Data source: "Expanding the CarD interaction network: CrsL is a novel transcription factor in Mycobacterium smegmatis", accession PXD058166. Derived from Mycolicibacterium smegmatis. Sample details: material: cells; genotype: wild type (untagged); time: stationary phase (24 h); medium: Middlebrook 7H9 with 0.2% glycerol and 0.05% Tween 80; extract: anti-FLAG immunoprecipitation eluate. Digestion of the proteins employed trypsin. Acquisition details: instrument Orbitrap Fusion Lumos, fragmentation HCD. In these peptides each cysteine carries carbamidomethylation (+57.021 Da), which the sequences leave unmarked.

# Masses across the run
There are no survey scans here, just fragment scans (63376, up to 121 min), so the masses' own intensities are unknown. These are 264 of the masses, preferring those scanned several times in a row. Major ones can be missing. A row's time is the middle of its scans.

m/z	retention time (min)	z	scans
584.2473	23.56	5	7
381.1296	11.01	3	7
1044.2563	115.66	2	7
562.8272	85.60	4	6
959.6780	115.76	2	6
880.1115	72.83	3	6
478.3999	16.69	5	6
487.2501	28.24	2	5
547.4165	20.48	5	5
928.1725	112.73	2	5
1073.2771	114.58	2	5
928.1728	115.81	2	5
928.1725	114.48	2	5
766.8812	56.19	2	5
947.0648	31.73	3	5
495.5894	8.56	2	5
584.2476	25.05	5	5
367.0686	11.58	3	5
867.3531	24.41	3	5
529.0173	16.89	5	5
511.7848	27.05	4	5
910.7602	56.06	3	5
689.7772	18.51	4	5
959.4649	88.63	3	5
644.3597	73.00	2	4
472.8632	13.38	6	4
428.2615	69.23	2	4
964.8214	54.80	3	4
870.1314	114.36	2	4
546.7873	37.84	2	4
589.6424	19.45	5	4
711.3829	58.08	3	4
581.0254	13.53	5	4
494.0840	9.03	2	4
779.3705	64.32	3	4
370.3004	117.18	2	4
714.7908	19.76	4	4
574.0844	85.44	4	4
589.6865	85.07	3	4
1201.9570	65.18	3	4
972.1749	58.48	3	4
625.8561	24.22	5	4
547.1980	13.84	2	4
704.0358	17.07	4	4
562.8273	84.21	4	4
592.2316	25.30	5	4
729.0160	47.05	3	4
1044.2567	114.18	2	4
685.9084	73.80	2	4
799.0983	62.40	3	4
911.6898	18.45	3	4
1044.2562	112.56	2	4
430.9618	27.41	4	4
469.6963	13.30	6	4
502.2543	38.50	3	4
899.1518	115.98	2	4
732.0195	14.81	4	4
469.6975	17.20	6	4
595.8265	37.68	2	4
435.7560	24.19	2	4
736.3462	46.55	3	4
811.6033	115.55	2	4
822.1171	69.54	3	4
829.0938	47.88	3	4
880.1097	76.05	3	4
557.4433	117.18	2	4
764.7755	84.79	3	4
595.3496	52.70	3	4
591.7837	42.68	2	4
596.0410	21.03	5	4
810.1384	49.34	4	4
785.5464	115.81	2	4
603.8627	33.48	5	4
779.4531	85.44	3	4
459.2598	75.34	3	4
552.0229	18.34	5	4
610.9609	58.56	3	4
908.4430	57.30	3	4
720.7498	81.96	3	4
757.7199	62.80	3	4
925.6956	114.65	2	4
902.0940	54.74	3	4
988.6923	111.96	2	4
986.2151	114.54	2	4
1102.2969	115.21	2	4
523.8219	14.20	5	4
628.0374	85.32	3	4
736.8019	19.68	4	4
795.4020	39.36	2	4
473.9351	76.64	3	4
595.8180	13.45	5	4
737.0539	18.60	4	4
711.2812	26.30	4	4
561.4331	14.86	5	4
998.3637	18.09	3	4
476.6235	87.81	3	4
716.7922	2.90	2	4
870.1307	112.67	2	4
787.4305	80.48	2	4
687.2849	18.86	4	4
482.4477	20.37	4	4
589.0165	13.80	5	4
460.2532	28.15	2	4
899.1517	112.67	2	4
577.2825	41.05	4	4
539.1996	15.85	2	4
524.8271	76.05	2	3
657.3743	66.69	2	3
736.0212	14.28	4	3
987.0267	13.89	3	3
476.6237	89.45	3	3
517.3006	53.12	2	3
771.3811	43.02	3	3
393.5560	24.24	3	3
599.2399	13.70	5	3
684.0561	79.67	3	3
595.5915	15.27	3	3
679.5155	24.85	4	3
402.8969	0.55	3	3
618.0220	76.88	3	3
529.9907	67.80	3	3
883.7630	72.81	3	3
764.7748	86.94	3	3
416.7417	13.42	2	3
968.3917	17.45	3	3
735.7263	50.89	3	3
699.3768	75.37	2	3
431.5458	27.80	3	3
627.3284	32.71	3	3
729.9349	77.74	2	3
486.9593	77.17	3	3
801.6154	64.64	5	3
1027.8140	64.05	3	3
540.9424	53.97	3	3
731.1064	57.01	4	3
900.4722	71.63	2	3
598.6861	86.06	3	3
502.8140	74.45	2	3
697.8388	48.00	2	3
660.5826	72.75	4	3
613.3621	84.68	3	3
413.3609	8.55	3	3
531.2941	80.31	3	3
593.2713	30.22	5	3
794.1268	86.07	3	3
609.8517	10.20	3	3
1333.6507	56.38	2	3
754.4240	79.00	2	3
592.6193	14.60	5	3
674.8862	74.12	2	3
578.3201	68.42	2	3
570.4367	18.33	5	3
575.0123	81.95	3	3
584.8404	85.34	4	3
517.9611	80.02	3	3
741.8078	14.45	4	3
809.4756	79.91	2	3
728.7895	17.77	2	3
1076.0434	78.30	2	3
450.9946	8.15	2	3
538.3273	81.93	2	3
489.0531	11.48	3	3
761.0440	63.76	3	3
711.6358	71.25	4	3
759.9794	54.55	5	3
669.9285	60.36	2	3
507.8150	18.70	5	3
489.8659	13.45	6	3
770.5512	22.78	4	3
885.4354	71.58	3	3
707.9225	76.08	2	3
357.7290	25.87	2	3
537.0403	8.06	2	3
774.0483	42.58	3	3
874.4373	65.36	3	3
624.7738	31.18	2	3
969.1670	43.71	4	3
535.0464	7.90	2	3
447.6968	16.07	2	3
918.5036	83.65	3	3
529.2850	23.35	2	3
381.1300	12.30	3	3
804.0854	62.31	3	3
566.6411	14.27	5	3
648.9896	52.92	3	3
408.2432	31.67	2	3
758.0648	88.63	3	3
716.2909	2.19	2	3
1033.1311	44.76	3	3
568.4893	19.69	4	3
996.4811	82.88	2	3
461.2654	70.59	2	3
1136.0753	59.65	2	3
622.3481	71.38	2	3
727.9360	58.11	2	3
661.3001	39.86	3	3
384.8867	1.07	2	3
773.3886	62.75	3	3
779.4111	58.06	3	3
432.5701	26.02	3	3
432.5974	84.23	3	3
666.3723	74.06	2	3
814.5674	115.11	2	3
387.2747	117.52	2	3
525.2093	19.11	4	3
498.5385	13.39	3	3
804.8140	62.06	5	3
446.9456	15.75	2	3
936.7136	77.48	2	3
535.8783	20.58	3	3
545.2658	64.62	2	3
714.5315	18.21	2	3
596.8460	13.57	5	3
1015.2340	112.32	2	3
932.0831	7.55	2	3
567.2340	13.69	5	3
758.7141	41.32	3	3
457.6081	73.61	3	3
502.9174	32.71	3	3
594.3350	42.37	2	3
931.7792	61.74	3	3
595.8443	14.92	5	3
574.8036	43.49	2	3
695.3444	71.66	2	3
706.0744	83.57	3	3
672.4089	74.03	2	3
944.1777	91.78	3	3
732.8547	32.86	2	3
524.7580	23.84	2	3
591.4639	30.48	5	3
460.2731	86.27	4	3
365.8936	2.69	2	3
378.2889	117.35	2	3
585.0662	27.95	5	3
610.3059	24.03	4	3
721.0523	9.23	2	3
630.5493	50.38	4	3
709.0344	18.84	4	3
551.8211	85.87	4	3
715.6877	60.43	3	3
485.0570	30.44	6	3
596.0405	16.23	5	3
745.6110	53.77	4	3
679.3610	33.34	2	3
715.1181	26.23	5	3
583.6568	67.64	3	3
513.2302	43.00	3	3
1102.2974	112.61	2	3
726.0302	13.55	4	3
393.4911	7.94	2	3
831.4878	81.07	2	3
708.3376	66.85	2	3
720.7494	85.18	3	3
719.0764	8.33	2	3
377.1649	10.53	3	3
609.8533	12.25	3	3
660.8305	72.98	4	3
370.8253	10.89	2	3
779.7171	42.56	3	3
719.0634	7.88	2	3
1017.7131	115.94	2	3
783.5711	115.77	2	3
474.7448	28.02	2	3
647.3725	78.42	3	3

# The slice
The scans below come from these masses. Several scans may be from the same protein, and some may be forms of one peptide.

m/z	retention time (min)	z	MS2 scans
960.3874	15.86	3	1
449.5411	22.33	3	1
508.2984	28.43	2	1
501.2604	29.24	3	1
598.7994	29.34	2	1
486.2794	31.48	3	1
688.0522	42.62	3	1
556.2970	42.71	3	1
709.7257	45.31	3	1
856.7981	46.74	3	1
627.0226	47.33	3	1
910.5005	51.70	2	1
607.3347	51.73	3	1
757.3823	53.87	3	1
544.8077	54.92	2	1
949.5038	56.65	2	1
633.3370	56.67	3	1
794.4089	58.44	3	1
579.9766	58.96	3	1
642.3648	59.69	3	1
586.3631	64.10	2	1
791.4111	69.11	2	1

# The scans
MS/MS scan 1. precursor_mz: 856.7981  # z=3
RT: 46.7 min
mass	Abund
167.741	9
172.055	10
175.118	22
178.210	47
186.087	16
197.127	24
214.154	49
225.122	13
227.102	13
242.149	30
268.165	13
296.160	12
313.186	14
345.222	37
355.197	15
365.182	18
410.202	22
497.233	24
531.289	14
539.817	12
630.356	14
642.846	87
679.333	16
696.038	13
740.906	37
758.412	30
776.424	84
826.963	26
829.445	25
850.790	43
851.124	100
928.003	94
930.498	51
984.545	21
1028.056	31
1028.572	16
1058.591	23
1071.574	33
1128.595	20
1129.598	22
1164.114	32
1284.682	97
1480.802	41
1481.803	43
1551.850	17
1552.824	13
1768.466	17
Potential peptides:
1. QLANSSIGFVAPVPEKTAGAVADAVR - near certain, 99%
Identified fragments:
  175.118 y1
  186.087 internal AN
  197.127 internal PV
  214.154 a2
  225.122 b2-NH3
  227.102 internal PE
  242.149 b2
  268.165 internal VAP
  296.160 b3-NH3
  313.186 b3
  345.222 y3
  355.197 internal PEK
  410.202 b4-NH3
  497.233 b5-NH3
  531.289 y5
  630.356 y6
  642.846 y13^2+
  740.906 y15^2+
  758.412 y8
  776.424 y16^2+
  829.445 y9
  850.790 precursor-H2O^3+
  851.124 precursor-NH3^3+
  928.003 y19^2+
  930.498 y10
  984.545 y20^2+
  1028.056 y21^2+
  1058.591 y11
  1071.574 y22^2+
  1128.595 y23^2+
  1164.114 y24^2+
  1284.682 b13
  1480.802 y15
  1481.803 y15 isotope
  1551.850 y16

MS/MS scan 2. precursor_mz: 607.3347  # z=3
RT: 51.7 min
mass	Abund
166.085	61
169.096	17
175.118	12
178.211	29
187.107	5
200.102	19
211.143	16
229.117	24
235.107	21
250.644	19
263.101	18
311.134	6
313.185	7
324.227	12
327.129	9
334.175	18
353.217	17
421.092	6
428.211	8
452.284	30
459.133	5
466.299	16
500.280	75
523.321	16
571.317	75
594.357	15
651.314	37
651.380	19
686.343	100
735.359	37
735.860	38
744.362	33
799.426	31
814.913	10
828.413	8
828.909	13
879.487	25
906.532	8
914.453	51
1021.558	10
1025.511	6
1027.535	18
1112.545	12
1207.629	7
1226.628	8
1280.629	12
Potential peptides:
1. AAPLLQAQIDIDAPVER - near certain, 99%
Identified fragments:
  169.096 internal AP
  175.118 y1
  200.102 internal QA
  211.143 internal PL
  229.117 internal ID
  250.644 y4^2+
  313.185 internal LQA
  324.227 internal PLL
  353.217 b4
  428.211 internal AQID
  452.284 internal PLLQ
  466.299 b5
  500.280 y4
  523.321 internal PLLQA
  571.317 y5
  594.357 b6
  651.380 internal PLLQAQ
  686.343 y6
  799.426 y7
  906.532 b9
  914.453 y8
  1021.558 b10
  1027.535 y9
  1226.628 y11

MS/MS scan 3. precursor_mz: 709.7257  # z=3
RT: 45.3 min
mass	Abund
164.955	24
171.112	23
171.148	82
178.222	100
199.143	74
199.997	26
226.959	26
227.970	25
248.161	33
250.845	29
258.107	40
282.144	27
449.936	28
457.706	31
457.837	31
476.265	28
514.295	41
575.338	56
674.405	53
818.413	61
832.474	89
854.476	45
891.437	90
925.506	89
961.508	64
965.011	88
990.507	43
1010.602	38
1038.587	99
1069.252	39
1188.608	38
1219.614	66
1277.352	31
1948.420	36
Potential peptides:
1. VVIGDRDVALQESAVVELSK - very likely, 90%
Identified fragments:
  171.112 internal IG
  171.148 a2
  199.143 b2
  258.107 internal QE
  476.265 y4
  575.338 y5
  674.405 y6
  832.474 y8
  854.476 b8
  925.506 b9
  961.508 y9
  965.011 y18^2+
  1038.587 b10

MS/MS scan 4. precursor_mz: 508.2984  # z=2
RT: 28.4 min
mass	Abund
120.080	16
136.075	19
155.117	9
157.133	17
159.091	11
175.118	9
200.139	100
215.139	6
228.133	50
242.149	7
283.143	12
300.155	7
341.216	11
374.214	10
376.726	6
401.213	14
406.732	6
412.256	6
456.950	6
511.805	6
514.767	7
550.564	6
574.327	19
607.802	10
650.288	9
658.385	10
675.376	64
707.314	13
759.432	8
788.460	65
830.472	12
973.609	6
Potential peptides:
1. NIITTVAQR - near certain, 99%
Identified fragments:
  175.118 y1
  200.139 a2
  215.139 internal IT
  228.133 b2
  341.216 b3
  374.214 y3
  574.327 y5
  675.376 y6
  788.460 y7

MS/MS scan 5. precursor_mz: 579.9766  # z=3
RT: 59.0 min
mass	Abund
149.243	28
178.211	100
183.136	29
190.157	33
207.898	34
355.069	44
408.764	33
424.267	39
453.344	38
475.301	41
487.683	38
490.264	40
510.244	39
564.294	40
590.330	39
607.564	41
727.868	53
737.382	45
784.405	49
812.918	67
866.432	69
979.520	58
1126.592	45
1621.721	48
Potential peptides:
1. LGLDNVFLEFDTAKR - near certain, 99%
Identified fragments:
  475.301 y4
  490.264 y8^2+
  590.330 y5
  727.868 y12^2+
  737.382 y6
  784.405 y13^2+
  812.918 y14^2+
  866.432 y7
  979.520 y8
  1126.592 y9

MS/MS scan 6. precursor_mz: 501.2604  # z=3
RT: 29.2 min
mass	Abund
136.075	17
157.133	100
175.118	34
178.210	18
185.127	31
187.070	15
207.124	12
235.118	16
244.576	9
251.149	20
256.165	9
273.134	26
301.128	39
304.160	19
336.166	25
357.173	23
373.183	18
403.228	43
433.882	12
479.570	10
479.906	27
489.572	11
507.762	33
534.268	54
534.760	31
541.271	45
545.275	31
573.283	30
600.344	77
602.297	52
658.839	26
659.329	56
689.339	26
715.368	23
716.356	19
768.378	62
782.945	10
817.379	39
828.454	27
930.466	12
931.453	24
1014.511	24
Potential peptides:
1. AIATMGELDPEKAR - near certain, 99%
Identified fragments:
  157.133 a2
  175.118 y1
  185.127 b2
  256.165 b3
  507.762 y9^2+
  545.275 b6
  573.283 y10^2+
  600.344 y5
  659.329 y12^2+
  715.368 y6
  828.454 y7
  1014.511 y9
Probably co-isolated: SERPAFELHYPHMVER [z=4] - y2 304.160, b3 373.183, y3 403.228, y4 534.268, b5 541.271, y6 768.378, b7 817.379, b8 930.466

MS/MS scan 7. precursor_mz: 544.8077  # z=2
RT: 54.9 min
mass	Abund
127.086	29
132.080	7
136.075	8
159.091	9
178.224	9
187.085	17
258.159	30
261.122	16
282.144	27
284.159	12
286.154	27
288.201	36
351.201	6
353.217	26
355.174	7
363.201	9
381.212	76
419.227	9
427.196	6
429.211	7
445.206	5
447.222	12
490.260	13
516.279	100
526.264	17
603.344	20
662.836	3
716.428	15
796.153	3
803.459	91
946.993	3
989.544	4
Potential peptides:
1. VWSLISDLR - near certain, 99%
Identified fragments:
  159.091 imm. W
  258.159 a2
  286.154 b2
  288.201 y2
  355.174 b3-H2O
  490.260 y4
  603.344 y5
  716.428 y6
  803.459 y7
  989.544 y8

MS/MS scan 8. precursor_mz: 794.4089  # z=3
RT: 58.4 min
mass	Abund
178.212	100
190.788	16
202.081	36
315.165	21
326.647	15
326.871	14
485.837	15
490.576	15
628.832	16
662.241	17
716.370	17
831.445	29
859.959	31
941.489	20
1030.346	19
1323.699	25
Potential peptides:
1. SNLANYGPAGIGDIDITKVGFMK - very likely, 90%
Identified fragments:
  202.081 b2
  315.165 b3
  831.445 y16^2+
  859.959 y17^2+
  941.489 y18^2+
  1323.699 y12

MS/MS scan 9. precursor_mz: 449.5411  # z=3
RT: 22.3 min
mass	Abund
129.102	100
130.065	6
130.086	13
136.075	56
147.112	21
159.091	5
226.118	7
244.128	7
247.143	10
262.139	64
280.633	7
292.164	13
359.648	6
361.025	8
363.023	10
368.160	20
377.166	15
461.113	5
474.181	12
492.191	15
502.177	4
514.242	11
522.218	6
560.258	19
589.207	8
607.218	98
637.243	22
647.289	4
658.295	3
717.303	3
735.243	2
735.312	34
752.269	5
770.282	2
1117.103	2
Potential peptides:
1. RMPEWSPQCR - very likely, 90%
Identified fragments:
  159.091 imm. W
  280.633 y4^2+
  514.242 b4
  560.258 y4
  647.289 y5

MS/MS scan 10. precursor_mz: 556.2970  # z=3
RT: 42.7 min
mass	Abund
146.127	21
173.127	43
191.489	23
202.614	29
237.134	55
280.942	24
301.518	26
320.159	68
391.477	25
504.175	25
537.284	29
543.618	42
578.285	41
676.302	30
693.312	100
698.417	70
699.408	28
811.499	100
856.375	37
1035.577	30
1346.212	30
Potential peptides:
1. LTIRDVLYDSQSTR - very likely, 90%
Identified fragments:
  578.285 y5
  693.312 y6
  698.417 b6
  811.499 b7
  856.375 y7

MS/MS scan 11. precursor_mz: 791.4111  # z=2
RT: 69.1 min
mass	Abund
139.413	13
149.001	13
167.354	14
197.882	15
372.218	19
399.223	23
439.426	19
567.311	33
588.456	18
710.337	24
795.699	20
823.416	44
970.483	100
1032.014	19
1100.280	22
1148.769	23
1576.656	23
Compared with scan 5, the neutral mass is about 156.10 Da lighter. Moved by the same mass: that scan's y7 to 710.337 (y6 here), y8 to 823.416 (y7 here), y9 to 970.483 (y8 here).
Potential peptides:
1. LGLDNVFLEFDTAK - very likely, 90%
Identified fragments:
  399.223 b4
  710.337 y6
  823.416 y7
  970.483 y8

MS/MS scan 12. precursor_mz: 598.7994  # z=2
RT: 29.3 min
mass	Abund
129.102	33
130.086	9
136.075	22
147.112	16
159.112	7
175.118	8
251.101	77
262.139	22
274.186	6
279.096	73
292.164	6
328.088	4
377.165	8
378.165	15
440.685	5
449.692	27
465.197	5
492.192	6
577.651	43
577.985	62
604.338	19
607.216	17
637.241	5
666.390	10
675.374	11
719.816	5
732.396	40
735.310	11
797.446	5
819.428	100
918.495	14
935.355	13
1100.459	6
Potential peptides:
1. DYVSGATSQLR - near certain, 99%
Identified fragments:
  136.075 imm. Y
  175.118 y1
  251.101 a2
  279.096 b2
  378.165 b3
  465.197 b4
  604.338 y5
  675.374 y6
  732.396 y7
  819.428 y8
  918.495 y9

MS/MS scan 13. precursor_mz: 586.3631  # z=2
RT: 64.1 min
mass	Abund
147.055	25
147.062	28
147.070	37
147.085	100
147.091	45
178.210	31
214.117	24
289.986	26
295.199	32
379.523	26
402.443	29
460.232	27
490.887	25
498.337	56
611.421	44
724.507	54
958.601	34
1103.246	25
Potential peptides:
1. VNSFLLPLLR - very likely, 90%
Identified fragments:
  214.117 b2
  498.337 y4
  611.421 y5
  724.507 y6
  958.601 y8

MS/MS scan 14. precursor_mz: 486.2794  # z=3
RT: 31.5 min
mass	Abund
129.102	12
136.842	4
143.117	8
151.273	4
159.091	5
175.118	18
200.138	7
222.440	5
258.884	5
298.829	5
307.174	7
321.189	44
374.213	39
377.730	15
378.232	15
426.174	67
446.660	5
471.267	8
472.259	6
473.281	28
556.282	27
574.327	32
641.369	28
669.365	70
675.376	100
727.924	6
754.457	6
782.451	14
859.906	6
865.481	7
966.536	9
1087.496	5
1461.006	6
Against scan 4, the neutral mass is about 441.23 Da heavier. Recurring here: that scan's y1, y3, y5 and y6. Moved by the same mass: scan 4's b2 to 669.365 (b6 here), b3 to 782.451 (b7 here).
Potential peptides:
1. GIDRNIITTVAQR - near certain, 99%
Identified fragments:
  143.117 a2
  175.118 y1
  374.213 y3
  473.281 y4
  556.282 b5
  574.327 y5
  641.369 a6
  669.365 b6
  675.376 y6
  754.457 a7
  782.451 b7
  865.481 b8-H2O
  966.536 b9-H2O

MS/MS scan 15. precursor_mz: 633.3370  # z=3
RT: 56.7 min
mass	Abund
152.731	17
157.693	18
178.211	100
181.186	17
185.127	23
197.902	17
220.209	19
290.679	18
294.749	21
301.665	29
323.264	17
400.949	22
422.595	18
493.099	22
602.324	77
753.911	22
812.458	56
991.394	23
Potential peptides:
1. LAETWLDGVTPLPAGTTR - toss-up, 60%
Identified fragments:
  185.127 b2
  301.665 y6^2+
  602.324 y6
  812.458 y8

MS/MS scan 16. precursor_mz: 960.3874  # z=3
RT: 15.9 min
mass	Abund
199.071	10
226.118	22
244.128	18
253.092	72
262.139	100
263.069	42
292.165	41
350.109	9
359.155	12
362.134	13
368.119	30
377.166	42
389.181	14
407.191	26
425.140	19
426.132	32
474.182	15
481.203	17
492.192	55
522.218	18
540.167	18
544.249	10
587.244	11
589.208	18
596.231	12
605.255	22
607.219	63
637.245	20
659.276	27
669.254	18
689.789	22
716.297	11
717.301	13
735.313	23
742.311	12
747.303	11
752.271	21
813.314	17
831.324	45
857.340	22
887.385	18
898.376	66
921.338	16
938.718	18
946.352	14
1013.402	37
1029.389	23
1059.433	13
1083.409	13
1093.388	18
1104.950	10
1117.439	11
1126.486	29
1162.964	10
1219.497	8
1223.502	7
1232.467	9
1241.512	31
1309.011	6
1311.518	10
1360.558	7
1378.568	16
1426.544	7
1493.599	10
Potential peptides: not identified

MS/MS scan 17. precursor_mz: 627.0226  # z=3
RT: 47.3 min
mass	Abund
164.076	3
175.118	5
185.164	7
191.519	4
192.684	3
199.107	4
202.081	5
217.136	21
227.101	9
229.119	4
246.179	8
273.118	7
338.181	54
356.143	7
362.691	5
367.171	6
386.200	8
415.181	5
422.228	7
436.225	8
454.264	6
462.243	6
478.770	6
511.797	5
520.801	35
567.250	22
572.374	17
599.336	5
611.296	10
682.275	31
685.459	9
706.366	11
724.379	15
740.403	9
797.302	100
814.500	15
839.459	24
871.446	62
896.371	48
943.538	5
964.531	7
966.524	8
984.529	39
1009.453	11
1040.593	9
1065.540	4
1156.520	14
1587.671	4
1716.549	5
Potential peptides:
1. SGGAIKPVEPEEIAAAIVK - near certain, 99%
Identified fragments:
  202.081 b3
  246.179 y2
  273.118 b4
  356.143 internal EPE
  386.200 b5
  454.264 internal KPVE
  511.797 y10-H2O^2+
  520.801 y10^2+
  572.374 y6
  611.296 internal PEEIAA
  685.459 y7
  814.500 y8
  839.459 b9
  943.538 y9
  1040.593 y10

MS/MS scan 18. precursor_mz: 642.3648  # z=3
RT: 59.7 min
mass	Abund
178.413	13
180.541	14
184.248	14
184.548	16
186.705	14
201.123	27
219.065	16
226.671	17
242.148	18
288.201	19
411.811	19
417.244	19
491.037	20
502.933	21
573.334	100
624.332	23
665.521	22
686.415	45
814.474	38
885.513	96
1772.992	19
Potential peptides:
1. QIATIAQNSLAQIGVELR - very likely, 90%
Identified fragments:
  201.123 internal SL
  242.148 b2
  288.201 y2
  417.244 y3
  573.334 y5
  686.415 y6
  814.474 y7
  885.513 y8

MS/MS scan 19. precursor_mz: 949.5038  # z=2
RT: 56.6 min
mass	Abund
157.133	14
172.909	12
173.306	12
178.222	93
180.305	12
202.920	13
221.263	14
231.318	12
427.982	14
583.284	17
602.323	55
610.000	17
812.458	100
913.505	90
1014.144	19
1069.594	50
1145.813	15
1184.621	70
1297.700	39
Potential peptides:
1. LAETWLDGVTPLPAGTTR - very likely, 90%
Identified fragments:
  157.133 a2
  583.284 b5-H2O
  602.323 y6
  812.458 y8
  913.505 y9
  1069.594 y11
  1184.621 y12
  1297.700 y13

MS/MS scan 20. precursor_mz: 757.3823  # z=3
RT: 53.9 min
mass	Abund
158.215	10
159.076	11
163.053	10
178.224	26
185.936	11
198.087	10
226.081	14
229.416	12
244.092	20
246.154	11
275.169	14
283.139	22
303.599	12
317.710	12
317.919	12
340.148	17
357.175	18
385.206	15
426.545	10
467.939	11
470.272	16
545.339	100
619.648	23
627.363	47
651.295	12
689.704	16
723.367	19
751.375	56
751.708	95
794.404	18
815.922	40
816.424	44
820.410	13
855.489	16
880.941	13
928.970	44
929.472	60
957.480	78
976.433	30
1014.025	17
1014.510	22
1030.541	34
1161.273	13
Potential peptides:
1. QDLGPEFDDLREPLQELQK - very likely, 90%
Identified fragments:
  226.081 b2-H2O
  244.092 b2
  275.169 y2
  340.148 b3-NH3
  357.175 b3
  627.363 y10^2+
  751.375 precursor-H2O^3+
  751.708 precursor-NH3^3+
  815.922 y13^2+
  816.424 y13^2+ isotope
  855.489 y7
  928.970 y15^2+
  929.472 y15^2+ isotope
  957.480 y16^2+
  1014.025 y17^2+

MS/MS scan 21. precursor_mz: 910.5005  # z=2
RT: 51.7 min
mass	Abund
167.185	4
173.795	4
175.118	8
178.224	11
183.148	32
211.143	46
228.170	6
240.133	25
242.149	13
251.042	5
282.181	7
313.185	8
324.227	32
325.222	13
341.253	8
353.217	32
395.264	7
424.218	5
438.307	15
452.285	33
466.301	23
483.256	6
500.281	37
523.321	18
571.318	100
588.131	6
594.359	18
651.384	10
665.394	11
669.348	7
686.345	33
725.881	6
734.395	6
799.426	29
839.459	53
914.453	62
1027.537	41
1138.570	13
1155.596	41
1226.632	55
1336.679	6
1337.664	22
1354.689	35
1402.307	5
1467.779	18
Same neutral mass as scan 2, at another charge and at about the same time. The peaks in common include scan 2's y1, y4, y5, y6, y7, y8, y9 and y11.
Potential peptides:
1. AAPLLQAQIDIDAPVER - near certain, 99%
Identified fragments:
  175.118 y1
  183.148 internal PL-CO
  211.143 internal PL
  240.133 b3
  242.149 internal LQ
  282.181 internal APL
  313.185 internal LQA
  324.227 internal PLL
  325.222 a4
  353.217 b4
  395.264 internal APLL
  438.307 a5
  452.285 internal PLLQ
  466.301 b5
  483.256 y4-NH3
  500.281 y4
  523.321 internal PLLQA
  571.318 y5
  594.359 b6
  651.384 internal PLLQAQ
  665.394 b7
  686.345 y6
  725.881 y13-NH3^2+
  734.395 y13^2+
  799.426 y7
  839.459 y15^2+
  914.453 y8
  1027.537 y9
  1138.570 y10-NH3
  1155.596 y10
  1226.632 y11
  1336.679 y12-H2O
  1337.664 y12-NH3
  1354.689 y12
  1467.779 y13

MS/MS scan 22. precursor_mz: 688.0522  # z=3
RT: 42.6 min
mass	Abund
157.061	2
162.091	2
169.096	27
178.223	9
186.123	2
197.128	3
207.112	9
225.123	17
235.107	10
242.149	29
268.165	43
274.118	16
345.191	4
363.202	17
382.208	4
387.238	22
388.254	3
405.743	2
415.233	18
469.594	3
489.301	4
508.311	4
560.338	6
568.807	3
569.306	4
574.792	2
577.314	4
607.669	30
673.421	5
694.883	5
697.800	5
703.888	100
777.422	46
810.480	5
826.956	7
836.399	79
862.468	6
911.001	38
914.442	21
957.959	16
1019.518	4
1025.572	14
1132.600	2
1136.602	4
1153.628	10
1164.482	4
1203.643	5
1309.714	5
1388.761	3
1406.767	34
Potential peptides: unassigned

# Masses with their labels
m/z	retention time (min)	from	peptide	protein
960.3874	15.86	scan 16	unlabelled	-
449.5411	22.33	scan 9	RMPEWSPQCR	Cyclase/dehydrase (A0R435)
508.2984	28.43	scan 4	NIITTVAQR	Bacterial extracellular solute-binding protein, family protein 5 (A0R261)
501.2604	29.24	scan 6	AIATMGELDPEKAR	Bacterial extracellular solute-binding protein, family protein 5 (A0R261)
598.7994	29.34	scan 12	DYVSGATSQLR	tatB
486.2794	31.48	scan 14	GIDRNIITTVAQR	Bacterial extracellular solute-binding protein, family protein 5 (A0R261)
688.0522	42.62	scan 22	unlabelled	-
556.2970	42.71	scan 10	LTIRDVLYDSQSTR	Bacterial extracellular solute-binding protein, family protein 5 (A0R261)
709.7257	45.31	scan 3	VVIGDRDVALQESAVVELSK	Oxidoreductase YqjQ (A0QQI9)
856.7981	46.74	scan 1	QLANSSIGFVAPVPEKTAGAVADAVR	Hydrolase (I7FA22)
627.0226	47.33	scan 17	SGGAIKPVEPEEIAAAIVK	Oxidoreductase YqjQ (A0QQI9)
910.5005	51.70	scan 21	AAPLLQAQIDIDAPVER	Cyclase/dehydrase (A0R435)
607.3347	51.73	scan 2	AAPLLQAQIDIDAPVER	Cyclase/dehydrase (A0R435)
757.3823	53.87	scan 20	QDLGPEFDDLREPLQELQK	tatB
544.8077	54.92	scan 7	VWSLISDLR	Cyclase/dehydrase (A0R435)
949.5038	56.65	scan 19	LAETWLDGVTPLPAGTTR	Hydrolase (I7FA22)
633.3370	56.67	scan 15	LAETWLDGVTPLPAGTTR (uncertain)	Hydrolase (I7FA22), if the peptide is right
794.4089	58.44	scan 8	SNLANYGPAGIGDIDITKVGFMK	Bacterial extracellular solute-binding protein, family protein 5 (A0R261)
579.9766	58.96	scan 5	LGLDNVFLEFDTAKR	Oxidoreductase YqjQ (A0QQI9)
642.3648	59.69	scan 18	QIATIAQNSLAQIGVELR	Bacterial extracellular solute-binding protein, family protein 5 (A0R261)
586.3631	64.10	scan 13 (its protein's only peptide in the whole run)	VNSFLLPLLR	D-ribose-binding periplasmic protein RbsB (A0QZW4) (rests on one peptide)
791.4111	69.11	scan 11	LGLDNVFLEFDTAK	Oxidoreductase YqjQ (A0QQI9)

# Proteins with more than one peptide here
- Scans 1 and 19: 2 peptides of Hydrolase (MSMEI_1913, I7FA22). These scans cover residues 91-134 of its 475 residues. Scan 15 may belong here too.
- Scans 2, 7, 9 and 21: 3 peptides of Cyclase/dehydrase (MSMEG_5690, A0R435). These scans cover residues 2-37 of its 150 residues.
- Scans 3, 5, 11 and 17: 4 peptides of Oxidoreductase YqjQ (MSMEG_0771, A0QQI9). These scans cover residues 33-52, 198-216 and 253-267 of its 286 residues.
- Scans 4, 6, 8, 10, 14 and 18: 6 peptides of Bacterial extracellular solute-binding protein, family protein 5 (MSMEG_4999, A0R261). These scans cover residues 340-352, 412-443, 503-516 and 546-568 of its 568 residues.
- Scans 12 and 20: 2 peptides of Sec-independent protein translocase protein TatB (tatB, A0R2D1). These scans cover residues 42-71 of its 132 residues.